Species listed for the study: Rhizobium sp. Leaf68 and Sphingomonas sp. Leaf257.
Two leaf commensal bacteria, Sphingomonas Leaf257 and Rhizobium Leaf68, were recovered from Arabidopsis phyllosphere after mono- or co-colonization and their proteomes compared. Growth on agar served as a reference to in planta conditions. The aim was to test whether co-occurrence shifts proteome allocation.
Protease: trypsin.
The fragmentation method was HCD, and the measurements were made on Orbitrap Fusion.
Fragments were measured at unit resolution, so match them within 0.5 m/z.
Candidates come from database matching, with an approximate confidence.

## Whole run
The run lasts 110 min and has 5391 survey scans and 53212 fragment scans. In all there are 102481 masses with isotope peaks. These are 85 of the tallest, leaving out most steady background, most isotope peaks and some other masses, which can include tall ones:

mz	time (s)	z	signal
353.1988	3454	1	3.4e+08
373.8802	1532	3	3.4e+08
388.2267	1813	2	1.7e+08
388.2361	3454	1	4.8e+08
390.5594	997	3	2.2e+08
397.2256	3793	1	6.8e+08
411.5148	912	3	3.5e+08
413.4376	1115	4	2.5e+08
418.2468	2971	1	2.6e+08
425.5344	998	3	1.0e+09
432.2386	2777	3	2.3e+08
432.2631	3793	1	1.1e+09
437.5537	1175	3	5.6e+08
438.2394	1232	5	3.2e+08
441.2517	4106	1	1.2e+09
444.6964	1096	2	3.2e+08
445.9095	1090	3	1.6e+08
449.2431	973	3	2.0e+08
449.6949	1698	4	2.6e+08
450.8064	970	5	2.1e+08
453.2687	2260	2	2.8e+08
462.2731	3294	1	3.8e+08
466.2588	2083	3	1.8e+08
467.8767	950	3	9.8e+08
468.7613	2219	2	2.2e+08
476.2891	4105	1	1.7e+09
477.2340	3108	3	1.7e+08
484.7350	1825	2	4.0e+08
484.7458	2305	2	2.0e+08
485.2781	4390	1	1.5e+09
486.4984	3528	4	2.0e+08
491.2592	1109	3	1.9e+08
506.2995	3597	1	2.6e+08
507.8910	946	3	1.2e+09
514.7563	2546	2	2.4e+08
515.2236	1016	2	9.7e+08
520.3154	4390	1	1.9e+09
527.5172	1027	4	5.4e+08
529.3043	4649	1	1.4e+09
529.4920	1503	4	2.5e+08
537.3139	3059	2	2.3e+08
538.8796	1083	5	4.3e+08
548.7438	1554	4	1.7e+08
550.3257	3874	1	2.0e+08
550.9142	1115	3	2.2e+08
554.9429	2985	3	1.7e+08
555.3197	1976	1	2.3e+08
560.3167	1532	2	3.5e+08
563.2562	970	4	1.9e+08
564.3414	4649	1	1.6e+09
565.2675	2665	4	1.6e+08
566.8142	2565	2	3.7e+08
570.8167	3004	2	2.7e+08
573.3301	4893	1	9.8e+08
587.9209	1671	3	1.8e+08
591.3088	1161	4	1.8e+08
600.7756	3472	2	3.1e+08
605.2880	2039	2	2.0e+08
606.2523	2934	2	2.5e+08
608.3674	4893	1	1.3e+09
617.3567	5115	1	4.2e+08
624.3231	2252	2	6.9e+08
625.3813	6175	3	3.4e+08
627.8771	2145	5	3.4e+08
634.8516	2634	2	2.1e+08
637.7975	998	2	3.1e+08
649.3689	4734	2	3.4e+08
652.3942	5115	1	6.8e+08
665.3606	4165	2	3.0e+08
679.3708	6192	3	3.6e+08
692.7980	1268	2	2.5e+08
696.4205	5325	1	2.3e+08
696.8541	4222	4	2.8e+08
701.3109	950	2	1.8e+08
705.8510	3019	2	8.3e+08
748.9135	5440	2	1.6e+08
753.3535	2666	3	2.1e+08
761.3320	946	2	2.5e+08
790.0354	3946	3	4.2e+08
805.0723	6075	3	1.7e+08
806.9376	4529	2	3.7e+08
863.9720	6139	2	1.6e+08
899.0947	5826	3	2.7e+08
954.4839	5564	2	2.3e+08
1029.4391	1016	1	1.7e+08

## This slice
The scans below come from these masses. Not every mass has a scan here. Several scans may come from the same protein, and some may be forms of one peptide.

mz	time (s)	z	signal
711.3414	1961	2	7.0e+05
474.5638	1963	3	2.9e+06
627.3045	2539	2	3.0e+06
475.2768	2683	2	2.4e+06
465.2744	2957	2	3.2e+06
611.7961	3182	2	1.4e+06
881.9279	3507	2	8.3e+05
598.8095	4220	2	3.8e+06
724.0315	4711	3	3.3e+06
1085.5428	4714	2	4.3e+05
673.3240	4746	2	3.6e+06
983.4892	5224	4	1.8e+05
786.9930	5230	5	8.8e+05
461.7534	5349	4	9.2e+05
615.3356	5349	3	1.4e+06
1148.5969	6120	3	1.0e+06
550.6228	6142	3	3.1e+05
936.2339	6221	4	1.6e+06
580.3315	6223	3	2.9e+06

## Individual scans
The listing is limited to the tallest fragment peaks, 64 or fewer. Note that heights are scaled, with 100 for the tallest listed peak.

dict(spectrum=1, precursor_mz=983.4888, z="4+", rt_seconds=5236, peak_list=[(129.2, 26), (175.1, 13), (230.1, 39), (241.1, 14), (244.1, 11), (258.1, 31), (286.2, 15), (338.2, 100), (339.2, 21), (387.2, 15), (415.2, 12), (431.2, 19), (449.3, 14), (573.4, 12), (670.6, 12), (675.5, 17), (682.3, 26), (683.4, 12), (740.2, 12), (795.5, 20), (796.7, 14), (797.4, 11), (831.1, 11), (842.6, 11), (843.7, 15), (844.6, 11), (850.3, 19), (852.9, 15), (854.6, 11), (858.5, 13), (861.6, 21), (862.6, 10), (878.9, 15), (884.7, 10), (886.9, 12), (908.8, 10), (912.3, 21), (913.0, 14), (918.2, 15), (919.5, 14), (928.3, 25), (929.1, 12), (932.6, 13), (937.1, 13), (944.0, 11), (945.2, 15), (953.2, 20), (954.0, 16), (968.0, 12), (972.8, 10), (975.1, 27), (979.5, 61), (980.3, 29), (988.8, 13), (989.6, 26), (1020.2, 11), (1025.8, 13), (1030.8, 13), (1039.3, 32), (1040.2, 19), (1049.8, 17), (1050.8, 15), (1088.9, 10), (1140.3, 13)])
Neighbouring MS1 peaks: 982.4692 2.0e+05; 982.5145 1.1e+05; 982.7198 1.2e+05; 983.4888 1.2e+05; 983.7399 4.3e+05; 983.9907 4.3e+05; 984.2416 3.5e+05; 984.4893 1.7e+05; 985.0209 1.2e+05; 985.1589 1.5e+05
Top hit: WVTKPMDQLGLDGKDAVTAAIQNESATTGHLTGADYR (0.99)
Peak identities:
y2 338.2
y20^2 1039.3
a2 or b4^2 258.1
y6 682.3
y9 989.6
y18^2 953.2
y7 795.5
b20^2 1049.8
y13^2 675.5
b3 387.2
b2 286.2
y1 175.1
b7 858.5
y8 932.6
y19^2 988.8
y6+i 683.4
y24^3 831.1
y21^2 1088.9

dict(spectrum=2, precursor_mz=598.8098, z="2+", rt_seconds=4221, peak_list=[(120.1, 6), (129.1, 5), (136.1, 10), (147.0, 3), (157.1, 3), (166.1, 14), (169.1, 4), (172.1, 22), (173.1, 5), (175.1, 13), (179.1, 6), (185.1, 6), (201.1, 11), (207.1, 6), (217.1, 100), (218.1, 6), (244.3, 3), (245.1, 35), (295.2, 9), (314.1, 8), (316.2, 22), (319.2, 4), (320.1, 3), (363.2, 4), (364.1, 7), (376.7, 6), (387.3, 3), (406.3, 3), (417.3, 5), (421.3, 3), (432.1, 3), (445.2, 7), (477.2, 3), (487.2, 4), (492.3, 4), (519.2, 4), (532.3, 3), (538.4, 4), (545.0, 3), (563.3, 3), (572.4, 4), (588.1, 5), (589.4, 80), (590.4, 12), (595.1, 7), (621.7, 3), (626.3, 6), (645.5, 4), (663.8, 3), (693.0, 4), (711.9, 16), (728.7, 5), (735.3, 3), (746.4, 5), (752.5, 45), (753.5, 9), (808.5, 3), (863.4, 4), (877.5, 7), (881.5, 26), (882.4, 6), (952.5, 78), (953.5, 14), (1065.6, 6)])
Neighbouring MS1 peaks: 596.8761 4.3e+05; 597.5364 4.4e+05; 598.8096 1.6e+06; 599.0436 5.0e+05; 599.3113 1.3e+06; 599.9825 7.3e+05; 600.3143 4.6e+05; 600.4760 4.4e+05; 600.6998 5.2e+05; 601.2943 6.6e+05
Top hit: MLAEYPAFVR (0.99)
Peak identities:
a2 217.1
y5 589.4
y8 952.5
y6 752.5
b2 245.1
y7 881.5
b3 316.2
y8+i 953.5
y1 175.1
y5+i 590.4
imm Y 136.1
y6+i 753.5
y5^2 295.2
b4 445.2
y7+i 882.4
imm F 120.1
y6^2 376.7
y9 1065.6
a4 417.3
y4 492.3
y5-NH3 572.4
y7-H2O 863.4
y1-H2O 157.1
y6-NH3 735.3
y3 421.3

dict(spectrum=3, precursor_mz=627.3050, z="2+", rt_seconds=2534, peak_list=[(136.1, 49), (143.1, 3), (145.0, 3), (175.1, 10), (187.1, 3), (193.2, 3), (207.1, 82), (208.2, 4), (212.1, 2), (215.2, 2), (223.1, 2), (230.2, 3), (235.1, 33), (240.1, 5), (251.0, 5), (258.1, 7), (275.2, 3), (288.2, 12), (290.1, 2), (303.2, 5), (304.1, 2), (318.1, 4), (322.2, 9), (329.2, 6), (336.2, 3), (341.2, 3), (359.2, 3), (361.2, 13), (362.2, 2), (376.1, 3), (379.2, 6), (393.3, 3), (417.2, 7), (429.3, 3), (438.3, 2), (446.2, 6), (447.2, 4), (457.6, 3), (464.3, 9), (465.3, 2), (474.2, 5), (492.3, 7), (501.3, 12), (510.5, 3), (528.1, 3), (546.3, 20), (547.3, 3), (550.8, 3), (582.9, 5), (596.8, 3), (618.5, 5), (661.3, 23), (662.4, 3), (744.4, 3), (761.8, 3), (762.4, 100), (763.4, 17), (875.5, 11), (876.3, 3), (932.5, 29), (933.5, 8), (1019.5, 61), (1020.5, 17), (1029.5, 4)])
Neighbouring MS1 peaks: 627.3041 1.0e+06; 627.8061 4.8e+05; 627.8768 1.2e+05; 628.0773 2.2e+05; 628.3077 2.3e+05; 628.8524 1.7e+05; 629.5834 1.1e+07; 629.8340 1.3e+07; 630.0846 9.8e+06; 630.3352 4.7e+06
Top hit: AYSGITDEELR (0.99)
Peak identities:
y6 762.4
a2 207.1
y9 1019.5
imm Y 136.1
b2 235.1
y8 932.5
y5 661.3
y4 546.3
y6+i 763.4
y9+i 1020.5
b4-H2O 361.2
y2 288.2
y9-H2O^2 501.3
y7 875.5
y1 175.1
b3 322.2
a5 464.3
y8+i 933.5
y3 417.2
b5 492.3
b4 379.2
b5-H2O 474.2
y4+i 547.3
y6-H2O 744.4
y5+i 662.4
y7+i 876.3
y7^2 438.3

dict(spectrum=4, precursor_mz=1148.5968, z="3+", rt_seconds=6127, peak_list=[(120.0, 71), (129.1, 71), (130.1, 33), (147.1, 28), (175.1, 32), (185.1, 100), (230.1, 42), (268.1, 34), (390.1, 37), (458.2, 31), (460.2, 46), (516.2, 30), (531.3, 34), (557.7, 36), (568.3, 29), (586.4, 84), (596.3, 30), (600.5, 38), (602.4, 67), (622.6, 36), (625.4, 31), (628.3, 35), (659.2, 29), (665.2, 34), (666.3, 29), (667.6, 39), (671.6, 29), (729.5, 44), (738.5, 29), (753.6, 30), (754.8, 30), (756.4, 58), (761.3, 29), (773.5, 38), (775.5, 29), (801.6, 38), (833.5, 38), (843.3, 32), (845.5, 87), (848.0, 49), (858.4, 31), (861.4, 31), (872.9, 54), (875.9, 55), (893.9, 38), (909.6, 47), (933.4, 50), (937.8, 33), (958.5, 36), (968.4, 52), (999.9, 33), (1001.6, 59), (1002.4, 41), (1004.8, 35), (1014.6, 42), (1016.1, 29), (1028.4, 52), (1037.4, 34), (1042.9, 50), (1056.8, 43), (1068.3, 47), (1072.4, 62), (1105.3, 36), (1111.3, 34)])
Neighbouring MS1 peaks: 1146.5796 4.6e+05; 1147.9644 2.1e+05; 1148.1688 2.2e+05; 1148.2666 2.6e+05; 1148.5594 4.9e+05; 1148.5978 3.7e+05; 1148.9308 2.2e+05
Top hit: LGSQGTVLAGGRYDGLIESLGGPATAGVGWAAGVER picked at isotope +1 (0.90)
Peak identities:
y8 845.5
y6 602.4
y11 1072.4
y10 1001.6
b8 756.4
y4 460.2
a3 230.1
b16^2 773.5
y5 531.3
y1 175.1
y14^2 671.6
b8-H2O 738.5

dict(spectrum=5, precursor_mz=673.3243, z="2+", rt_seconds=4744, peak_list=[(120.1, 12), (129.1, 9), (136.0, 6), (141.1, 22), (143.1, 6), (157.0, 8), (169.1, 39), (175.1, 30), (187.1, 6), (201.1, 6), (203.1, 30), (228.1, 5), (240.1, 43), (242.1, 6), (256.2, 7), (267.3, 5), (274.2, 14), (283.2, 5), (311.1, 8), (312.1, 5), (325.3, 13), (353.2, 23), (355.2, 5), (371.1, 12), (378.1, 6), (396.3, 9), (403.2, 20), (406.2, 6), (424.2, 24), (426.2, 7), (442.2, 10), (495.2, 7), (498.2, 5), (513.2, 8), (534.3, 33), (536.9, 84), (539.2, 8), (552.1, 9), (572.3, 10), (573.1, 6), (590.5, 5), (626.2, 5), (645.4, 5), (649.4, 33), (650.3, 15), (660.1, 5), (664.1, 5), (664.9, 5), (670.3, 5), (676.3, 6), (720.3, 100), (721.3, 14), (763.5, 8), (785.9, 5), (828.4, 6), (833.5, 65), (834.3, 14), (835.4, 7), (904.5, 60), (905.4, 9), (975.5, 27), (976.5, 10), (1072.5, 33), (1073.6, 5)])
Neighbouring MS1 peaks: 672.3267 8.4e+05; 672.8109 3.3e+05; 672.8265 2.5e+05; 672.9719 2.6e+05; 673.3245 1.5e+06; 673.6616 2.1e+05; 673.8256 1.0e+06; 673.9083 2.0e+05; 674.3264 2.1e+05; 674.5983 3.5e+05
Top hit: SDAPAALADMLDR (0.99)
Peak identities:
y6 720.3
y10^2 536.9
y7 833.5
y8 904.5
y5 649.4
y4 534.3
y10 1072.5
a2 or y1 175.1
b2 203.1
y9 975.5
b5-H2O 424.2
b4-H2O 353.2
y3 403.2
y5+i 650.3
b3 274.2
y7+i 834.3
y6+i 721.3
b4 371.1
b5 442.2
y11^2 572.3
y9+i 976.5
y8+i 905.4
b6 513.2
b3-H2O 256.2
b6-H2O 495.2
y10+i 1073.6

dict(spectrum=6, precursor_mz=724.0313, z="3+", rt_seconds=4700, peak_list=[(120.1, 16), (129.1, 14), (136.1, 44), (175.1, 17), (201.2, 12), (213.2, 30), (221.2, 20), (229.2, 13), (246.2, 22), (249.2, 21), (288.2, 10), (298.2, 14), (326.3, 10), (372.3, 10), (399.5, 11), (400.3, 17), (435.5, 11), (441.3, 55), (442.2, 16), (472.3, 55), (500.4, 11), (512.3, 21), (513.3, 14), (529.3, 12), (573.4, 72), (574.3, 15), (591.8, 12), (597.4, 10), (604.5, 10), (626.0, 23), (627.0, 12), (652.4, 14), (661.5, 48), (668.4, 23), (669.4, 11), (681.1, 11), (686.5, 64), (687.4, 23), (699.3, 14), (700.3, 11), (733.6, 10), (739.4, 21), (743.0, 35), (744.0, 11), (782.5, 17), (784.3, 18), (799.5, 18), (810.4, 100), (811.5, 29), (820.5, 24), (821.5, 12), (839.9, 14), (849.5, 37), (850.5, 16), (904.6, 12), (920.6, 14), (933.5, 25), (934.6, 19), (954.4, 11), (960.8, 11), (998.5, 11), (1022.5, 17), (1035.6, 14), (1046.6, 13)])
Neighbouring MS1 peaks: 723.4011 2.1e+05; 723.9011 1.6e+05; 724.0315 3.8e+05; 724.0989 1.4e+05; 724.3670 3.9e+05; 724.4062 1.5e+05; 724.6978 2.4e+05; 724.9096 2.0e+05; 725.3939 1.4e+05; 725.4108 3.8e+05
Top hit: DRPIADAAPDIDAYLTPEAR (0.99)
Peak identities:
b8 810.4
y5 573.4
y6 686.5
y4 472.3
b13^2 661.5
imm Y 136.1
y7 849.5
b14^2 743.0
b8+i 811.5
y6+i 687.4
b12^2 626.0
b6 668.4
y2 246.2
b7 739.4
b15^2 799.5
y1 175.1
a8 782.5
b10 1022.5
y7+i 850.5
y5+i 574.3
y8 920.6
b13-H2O^2 652.4
y9 1035.6
y2-NH3 229.2
y12^2 681.1
b19^2 998.5

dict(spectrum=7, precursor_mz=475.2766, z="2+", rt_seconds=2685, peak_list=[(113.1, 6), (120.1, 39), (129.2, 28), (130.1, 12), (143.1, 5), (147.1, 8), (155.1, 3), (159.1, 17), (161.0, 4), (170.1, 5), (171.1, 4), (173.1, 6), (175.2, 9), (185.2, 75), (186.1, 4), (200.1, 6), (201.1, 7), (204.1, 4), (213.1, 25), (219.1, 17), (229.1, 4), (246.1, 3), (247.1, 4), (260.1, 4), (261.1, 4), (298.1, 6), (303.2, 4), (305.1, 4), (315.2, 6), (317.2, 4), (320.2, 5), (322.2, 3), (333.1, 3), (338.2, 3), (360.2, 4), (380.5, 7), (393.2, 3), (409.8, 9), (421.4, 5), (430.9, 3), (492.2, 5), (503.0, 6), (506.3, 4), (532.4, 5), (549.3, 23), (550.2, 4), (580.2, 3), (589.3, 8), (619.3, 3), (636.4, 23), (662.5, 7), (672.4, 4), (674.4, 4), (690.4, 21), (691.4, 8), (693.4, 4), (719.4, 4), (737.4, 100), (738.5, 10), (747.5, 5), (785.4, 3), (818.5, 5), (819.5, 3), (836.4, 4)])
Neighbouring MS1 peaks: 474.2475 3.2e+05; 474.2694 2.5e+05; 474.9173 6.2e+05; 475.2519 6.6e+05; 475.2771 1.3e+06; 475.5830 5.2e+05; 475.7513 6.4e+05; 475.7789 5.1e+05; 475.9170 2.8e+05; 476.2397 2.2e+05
Top hit: LVTSGAVFR (0.99)
Peak identities:
y7 737.4
a2 185.2
imm F 120.1
b2 213.1
y5 549.3
y6 636.4
y7+i 738.5
y8-H2O^2 409.8
y1 175.2
y5-NH3 532.4
y8-H2O 818.5
y4 492.2
a8 747.5
y3 421.4
y7-H2O 719.4
y5+i 550.2
y2-NH3 305.1
y8 836.4
y2 322.2

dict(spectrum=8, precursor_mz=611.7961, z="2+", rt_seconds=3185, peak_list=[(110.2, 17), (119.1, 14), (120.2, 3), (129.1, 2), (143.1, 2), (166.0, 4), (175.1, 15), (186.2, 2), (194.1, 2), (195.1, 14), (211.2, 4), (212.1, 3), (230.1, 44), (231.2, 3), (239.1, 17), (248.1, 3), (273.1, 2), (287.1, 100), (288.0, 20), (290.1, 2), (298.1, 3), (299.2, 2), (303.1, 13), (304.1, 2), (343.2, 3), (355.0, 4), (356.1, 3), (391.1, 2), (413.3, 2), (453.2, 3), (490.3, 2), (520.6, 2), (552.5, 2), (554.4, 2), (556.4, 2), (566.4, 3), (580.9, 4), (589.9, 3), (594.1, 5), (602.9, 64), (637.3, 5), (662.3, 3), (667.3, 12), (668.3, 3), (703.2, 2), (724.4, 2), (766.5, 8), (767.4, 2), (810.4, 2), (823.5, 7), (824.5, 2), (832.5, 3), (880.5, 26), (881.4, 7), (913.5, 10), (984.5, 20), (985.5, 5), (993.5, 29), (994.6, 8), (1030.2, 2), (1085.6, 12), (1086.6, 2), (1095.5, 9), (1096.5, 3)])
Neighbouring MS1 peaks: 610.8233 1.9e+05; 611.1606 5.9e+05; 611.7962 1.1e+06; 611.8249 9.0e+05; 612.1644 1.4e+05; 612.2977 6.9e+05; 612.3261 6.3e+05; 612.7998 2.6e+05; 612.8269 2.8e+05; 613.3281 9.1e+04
Top hit: HTAFEFVTDR (0.99)
Peak identities:
parent-H2O^2 602.9
y8 984.5
b2 239.1
y1 175.1
y9 1085.6
y7 913.5
y6 766.5
y8+i 985.5
y5 637.3
a2 211.2
b7 832.5
y9+i 1086.6
y2 290.1
y4 490.3
y3 391.1
y6+i 767.4
y2-NH3 273.1

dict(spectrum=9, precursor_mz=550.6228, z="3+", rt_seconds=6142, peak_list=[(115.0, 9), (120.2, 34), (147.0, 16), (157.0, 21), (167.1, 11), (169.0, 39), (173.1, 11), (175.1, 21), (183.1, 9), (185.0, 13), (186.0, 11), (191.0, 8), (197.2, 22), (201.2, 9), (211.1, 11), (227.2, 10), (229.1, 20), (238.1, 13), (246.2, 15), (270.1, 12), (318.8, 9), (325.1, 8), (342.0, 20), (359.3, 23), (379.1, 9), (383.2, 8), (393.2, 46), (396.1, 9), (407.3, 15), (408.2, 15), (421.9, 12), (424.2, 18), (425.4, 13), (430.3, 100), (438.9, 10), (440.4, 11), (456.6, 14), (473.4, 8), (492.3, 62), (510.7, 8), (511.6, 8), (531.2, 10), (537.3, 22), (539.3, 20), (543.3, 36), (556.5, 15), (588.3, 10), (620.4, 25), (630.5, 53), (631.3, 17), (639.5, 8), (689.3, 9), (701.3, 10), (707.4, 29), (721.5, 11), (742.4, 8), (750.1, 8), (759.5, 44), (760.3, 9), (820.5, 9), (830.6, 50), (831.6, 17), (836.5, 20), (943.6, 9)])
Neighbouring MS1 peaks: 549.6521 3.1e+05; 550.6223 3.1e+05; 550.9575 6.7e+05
Top hit: LDLPVFEDTQVFAR (0.99)
Peak identities:
y4 492.3
y3 393.2
imm F 120.2
y5 or b11-H2O^2 620.4
y3^2 197.2
y1 175.1
y7 836.5
y2 246.2
b2-H2O 211.1
y6 721.5
a2 201.2
b3-NH3 325.1

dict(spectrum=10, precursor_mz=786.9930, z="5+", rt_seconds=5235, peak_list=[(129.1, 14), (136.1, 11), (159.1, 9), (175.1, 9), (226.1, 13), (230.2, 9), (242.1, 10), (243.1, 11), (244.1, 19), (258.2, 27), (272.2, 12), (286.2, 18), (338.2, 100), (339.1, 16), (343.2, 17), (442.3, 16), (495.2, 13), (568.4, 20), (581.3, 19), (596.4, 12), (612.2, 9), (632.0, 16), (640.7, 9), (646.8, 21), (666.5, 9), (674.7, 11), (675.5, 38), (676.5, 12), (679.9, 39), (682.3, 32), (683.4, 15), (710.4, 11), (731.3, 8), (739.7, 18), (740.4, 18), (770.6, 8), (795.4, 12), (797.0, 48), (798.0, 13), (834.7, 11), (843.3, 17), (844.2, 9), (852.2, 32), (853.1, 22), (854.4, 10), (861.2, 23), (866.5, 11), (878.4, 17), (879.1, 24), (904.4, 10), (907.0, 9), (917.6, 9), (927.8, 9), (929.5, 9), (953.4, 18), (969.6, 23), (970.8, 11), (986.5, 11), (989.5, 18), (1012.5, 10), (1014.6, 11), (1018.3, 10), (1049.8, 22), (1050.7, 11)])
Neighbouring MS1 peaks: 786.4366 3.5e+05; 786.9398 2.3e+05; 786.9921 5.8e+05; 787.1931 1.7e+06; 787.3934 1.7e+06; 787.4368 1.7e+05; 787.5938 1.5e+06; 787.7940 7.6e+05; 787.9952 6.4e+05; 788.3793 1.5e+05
The same neutral mass as scan 1, in a different charge state and at about the same time. Shared peaks include that scan's b2, b20^2, y1, y2, y6, y7, y9 and y13^2.
Top hit: WVTKPMDQLGLDGKDAVTAAIQNESATTGHLTGADYR (0.99)
Peak identities:
y2 338.2
y15^2 797.0
y13^2 675.5
y6 682.3
a2 or b4^2 258.2
b20^2 1049.8
y5 581.3
y9 989.5
b2 286.2
y12^2 632.0
y6+i 683.4
y7 795.4
y11^2 596.4
imm Y 136.1
b8 986.5
y17^2 917.6
imm W 159.1
y1 175.1

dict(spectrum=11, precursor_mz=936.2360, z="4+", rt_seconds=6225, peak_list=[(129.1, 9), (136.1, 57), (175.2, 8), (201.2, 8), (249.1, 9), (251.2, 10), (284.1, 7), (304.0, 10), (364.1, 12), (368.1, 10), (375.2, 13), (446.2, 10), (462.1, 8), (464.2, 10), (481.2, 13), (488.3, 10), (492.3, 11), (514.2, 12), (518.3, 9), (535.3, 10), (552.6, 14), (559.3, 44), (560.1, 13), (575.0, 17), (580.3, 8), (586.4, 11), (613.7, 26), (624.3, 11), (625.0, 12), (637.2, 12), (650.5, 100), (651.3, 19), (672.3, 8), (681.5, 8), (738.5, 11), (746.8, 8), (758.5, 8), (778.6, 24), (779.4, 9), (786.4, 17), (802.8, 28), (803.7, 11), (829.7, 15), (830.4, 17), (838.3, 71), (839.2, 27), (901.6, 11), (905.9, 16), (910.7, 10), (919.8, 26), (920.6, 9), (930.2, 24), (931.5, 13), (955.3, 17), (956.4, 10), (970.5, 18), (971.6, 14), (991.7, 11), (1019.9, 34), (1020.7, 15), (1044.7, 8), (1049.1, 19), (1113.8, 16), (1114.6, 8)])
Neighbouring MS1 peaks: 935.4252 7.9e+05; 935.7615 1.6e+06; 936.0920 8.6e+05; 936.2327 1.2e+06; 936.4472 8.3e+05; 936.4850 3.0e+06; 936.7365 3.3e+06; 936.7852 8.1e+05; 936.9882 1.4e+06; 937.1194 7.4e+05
Top hit: unassigned

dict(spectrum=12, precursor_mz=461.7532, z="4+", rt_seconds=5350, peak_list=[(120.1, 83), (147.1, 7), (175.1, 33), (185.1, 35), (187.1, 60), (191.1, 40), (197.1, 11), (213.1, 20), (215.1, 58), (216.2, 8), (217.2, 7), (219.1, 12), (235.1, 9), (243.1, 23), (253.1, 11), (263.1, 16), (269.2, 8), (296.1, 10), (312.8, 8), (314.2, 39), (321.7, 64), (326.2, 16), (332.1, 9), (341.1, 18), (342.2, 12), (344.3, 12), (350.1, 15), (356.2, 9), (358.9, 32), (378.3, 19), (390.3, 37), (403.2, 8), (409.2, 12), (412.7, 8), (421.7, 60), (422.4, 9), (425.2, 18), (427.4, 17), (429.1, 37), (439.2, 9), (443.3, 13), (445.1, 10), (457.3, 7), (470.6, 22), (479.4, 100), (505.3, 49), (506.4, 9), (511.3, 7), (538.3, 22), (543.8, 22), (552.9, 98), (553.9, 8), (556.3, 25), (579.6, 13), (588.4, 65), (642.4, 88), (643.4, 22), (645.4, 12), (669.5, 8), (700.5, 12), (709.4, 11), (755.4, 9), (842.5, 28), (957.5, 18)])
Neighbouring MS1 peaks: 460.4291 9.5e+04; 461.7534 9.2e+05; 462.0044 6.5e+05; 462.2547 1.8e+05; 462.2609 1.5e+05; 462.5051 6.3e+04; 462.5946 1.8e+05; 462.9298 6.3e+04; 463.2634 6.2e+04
Top hit: TLVLEIAFDSIHDSKR (0.99)
Peak identities:
y8^2 479.4
y9^2 552.9
y5 642.4
imm F 120.1
y10^2 588.4
y5^2 321.7
a2 187.1
b2 215.1
y4 505.3
b3 314.2
y3 390.3
y1 175.1
y7 842.5
b5 556.3
y5+i 643.4
b5-H2O 538.3
y6^2 378.3
y8 957.5
b4 427.4
y12-H2O^2 700.5
b4-H2O 409.2
b2-H2O 197.1
y12^2 709.4
b3-H2O 296.1
y4+i 506.4
y6 755.4
b6 669.5
y13^3 511.3
parent-H2O^4 457.3

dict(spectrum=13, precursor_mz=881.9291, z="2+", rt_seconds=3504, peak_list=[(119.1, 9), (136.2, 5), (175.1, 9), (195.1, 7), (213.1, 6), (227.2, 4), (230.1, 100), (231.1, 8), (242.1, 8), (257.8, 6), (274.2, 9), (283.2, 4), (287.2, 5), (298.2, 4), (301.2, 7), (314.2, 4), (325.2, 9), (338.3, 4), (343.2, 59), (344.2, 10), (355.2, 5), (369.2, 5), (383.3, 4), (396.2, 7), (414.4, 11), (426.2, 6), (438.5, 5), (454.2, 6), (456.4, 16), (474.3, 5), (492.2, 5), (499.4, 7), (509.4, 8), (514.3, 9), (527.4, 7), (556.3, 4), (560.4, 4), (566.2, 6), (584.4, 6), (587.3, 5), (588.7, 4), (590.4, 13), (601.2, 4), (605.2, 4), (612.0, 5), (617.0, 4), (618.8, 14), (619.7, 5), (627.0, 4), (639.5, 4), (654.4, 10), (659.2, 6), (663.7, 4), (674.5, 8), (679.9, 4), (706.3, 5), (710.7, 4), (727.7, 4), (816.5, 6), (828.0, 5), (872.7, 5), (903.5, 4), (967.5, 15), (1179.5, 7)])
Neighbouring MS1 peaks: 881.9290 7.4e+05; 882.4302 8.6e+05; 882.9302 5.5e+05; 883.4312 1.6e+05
Top hit: TQILAGPDC[+57.0215]TTMAEVR (0.99)
Peak identities:
b2 230.1
b3 343.2
b4 456.4
y8 967.5
y11^2 618.8
y10^2 590.4
y12^2 654.4
y1 175.1
y2 274.2
b3-H2O 325.2
b5-H2O 509.4
a5 499.4
b5 527.4
y10 1179.5
b2-NH3 213.1
b6 584.4
y6 706.3
y4 474.3
y5-H2O 587.3
y5 605.2
a6 556.3

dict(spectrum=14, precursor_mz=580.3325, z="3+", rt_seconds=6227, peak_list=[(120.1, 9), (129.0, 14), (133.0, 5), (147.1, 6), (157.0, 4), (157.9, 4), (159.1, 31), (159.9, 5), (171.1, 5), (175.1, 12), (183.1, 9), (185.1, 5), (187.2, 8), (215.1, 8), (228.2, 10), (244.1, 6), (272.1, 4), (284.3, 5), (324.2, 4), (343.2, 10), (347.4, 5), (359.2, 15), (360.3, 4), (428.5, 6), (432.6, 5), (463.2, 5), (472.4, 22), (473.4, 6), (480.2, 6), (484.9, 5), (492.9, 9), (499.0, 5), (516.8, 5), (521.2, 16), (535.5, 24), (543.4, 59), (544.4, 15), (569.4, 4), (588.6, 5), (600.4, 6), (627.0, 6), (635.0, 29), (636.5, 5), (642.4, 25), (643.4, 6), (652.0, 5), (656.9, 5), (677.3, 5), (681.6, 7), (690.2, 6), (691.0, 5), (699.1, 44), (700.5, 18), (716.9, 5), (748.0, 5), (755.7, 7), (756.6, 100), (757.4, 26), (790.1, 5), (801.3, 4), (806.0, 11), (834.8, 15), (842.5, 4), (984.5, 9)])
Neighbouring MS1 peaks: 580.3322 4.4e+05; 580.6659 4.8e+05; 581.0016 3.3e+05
Top hit: AGVDQLDRELVALLAR (0.99)
Peak identities:
y13^2 756.6
y5 543.4
y12^2 699.1
y11^2 635.0
y6 642.4
y4 472.4
y9^2 521.2
y3 359.2
y5+i 544.4
y15^2 834.8
b2 129.0
y1 175.1
y14^2 806.0
b4 343.2
b3 or y2-H2O 228.2
b9 984.5
b9^2 492.9
y4+i 473.4
y6+i 643.4
y3+i 360.3

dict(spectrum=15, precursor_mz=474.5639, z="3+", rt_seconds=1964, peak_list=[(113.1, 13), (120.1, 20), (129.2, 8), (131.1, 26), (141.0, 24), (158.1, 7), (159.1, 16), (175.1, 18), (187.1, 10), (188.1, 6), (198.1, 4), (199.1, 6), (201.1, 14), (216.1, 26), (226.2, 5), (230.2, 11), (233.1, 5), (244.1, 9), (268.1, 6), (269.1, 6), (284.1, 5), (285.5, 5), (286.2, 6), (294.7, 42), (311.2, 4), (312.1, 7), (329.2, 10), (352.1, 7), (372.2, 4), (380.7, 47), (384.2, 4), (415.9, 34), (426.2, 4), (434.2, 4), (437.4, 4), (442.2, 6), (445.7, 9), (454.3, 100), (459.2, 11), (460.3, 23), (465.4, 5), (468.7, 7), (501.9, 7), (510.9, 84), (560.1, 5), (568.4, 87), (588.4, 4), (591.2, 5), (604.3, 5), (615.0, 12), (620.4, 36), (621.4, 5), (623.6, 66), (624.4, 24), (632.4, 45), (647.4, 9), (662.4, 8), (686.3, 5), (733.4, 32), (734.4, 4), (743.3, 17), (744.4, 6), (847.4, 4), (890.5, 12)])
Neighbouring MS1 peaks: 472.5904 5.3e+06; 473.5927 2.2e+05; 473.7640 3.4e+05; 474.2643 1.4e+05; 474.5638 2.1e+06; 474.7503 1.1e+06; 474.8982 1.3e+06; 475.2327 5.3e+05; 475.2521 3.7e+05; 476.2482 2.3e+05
Top hit: GTQDIFGDEQRR (0.99)
Peak identities:
y7^2 454.3
y9^2 568.4
y8^2 510.9
y6^2 380.7
y10^2 632.4
y4^2 294.7
a2 131.1
b2-H2O 141.0
b11^2 624.4
imm F 120.1
y1 175.1
y6-NH3 743.3
b2 159.1
y7-NH3 890.5
y3 459.2
y3^2 230.2
b6 662.4
y1-NH3 158.1
y3-NH3 442.2
b3-H2O 269.1
y6-NH3+i 744.4
y5-NH3 686.3
b4-H2O 384.2
y4 588.4

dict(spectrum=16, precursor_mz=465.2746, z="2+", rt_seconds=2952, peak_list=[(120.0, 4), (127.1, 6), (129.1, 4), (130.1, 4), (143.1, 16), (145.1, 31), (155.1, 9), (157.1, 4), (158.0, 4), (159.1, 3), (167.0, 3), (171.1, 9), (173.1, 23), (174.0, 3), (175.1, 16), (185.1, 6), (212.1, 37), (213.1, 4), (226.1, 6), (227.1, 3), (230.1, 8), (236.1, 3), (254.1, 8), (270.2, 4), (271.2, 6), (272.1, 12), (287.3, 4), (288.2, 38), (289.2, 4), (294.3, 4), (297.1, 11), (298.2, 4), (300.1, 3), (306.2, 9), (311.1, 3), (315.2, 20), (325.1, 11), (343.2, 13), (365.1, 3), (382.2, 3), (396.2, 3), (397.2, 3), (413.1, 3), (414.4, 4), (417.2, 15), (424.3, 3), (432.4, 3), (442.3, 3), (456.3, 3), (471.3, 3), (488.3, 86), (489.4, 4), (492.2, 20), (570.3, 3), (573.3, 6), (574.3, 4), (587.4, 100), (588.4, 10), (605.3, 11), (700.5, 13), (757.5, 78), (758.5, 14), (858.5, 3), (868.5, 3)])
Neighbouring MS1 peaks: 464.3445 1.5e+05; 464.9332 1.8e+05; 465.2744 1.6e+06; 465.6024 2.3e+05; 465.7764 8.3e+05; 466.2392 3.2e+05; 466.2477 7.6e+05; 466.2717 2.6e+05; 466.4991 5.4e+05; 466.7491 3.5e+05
Top hit: ATGLVAELR (0.99)
Peak identities:
y5 587.4
y4 488.3
y7 757.5
y2 288.2
b3-H2O 212.1
a2 145.1
b2 173.1
a4 315.2
y1 175.1
y3 417.2
y7+i 758.5
b4 343.2
y6 700.5
y5+i 588.4
b2-H2O 155.1
b3 230.1
y2-NH3 271.2
y1-H2O 157.1
y2-H2O 270.2
y4+i 489.4
parent-H2O^2 456.3
b5-H2O 424.3
y4-NH3 471.3
y5-NH3 570.3
y8 858.5
b5 442.3

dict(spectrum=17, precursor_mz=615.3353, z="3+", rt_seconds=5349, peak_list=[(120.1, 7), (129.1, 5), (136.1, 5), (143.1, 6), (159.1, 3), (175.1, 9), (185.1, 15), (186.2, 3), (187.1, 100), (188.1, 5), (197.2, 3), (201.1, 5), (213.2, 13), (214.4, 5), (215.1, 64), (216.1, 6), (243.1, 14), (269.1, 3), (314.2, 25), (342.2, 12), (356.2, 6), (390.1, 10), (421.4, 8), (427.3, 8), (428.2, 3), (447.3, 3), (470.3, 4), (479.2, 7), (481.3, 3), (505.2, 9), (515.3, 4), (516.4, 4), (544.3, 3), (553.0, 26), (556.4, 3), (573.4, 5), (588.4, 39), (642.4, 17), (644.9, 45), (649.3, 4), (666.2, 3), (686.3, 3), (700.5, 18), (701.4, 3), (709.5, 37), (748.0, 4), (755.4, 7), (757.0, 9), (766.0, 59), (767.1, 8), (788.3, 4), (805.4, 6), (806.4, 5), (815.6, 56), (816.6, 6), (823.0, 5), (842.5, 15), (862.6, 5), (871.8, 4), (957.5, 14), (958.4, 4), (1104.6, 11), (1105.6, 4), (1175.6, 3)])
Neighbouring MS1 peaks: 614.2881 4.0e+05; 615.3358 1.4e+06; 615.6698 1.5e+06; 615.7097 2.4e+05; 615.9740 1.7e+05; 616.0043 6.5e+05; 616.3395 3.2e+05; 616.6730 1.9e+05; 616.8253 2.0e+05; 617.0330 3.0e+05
The same neutral mass as scan 12, in a different charge state and at about the same time. The peaks in common include scan 12's y5, y6, y7, y8, y8^2, y9^2, y10^2 and y12^2.
Top hit: TLVLEIAFDSIHDSKR (0.99)
Peak identities:
a2 187.1
b2 215.1
y13^2 766.0
y14^2 815.6
y11^2 644.9
y10^2 588.4
y12^2 709.5
y9^2 553.0
b3 314.2
y12-H2O^2 700.5
y5 642.4
y7 842.5
y8 957.5
y9 1104.6
y3 390.1
y4 505.2
y13-H2O^2 757.0
y1 175.1
b4 427.3
imm F 120.1
y8^2 479.2
y6 755.4
y8+i 958.4
y9+i 1105.6
y10 1175.6
b2-H2O 197.2
b5 556.4

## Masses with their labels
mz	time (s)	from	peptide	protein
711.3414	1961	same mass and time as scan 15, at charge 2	GTQDIFGDEQRR	hisS
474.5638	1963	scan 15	GTQDIFGDEQRR	hisS
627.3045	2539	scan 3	AYSGITDEELR	DNA ligase (ATP) (A0A147HS75)
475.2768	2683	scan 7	LVTSGAVFR	hisS
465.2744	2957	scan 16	ATGLVAELR	hisS
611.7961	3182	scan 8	HTAFEFVTDR	hisS
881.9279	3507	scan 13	TQILAGPDC[+57.0215]TTMAEVR	chorismate mutase (A0A7Y7UT64)
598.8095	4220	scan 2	MLAEYPAFVR	DNA ligase (ATP) (A0A147HS75)
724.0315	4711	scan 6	DRPIADAAPDIDAYLTPEAR	a variant or close relative of hisS
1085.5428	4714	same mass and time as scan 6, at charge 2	DRPIADAAPDIDAYLTPEAR	a variant or close relative of hisS
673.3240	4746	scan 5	SDAPAALADMLDR	DNA ligase (ATP) (A0A147HS75)
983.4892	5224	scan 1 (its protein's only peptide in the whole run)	WVTKPMDQLGLDGKDAVTAAIQNESATTGHLTGADYR	Lipoprotein (A0A7Y7US31) (rests on one peptide)
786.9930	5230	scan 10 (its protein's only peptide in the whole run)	WVTKPMDQLGLDGKDAVTAAIQNESATTGHLTGADYR	Lipoprotein (A0A7Y7US31) (rests on one peptide)
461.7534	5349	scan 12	TLVLEIAFDSIHDSKR	DNA ligase (ATP) (A0A147HS75)
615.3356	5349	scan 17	TLVLEIAFDSIHDSKR	DNA ligase (ATP) (A0A147HS75)
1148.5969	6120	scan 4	LGSQGTVLAGGRYDGLIESLGGPATAGVGWAAGVER picked at isotope +1	hisS
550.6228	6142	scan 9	LDLPVFEDTQVFAR	hisS
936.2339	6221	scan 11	not assigned	-
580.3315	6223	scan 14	AGVDQLDRELVALLAR	chorismate mutase (A0A7Y7UT64)

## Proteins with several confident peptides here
- Scans 2, 3, 5, 12 and 17: 4 peptides of DNA ligase (ATP) (NS319_17280, A0A147HS75, Sphingomonas sanguinis). These scans cover residues 115-127, 307-316, 447-457 and 480-495 of its 530 residues.
- Scans 4, 6, 7, 8, 9, 15 and 16: 7 peptides of Histidine--tRNA ligase (hisS, A0A7Y7QZ13, Sphingomonas sanguinis) or of its close relatives.
- Scans 13 and 14: 2 peptides of chorismate mutase (HKX05_09610, A0A7Y7UT64, Sphingomonas sanguinis). These scans cover residues 2-33 of its 102 residues.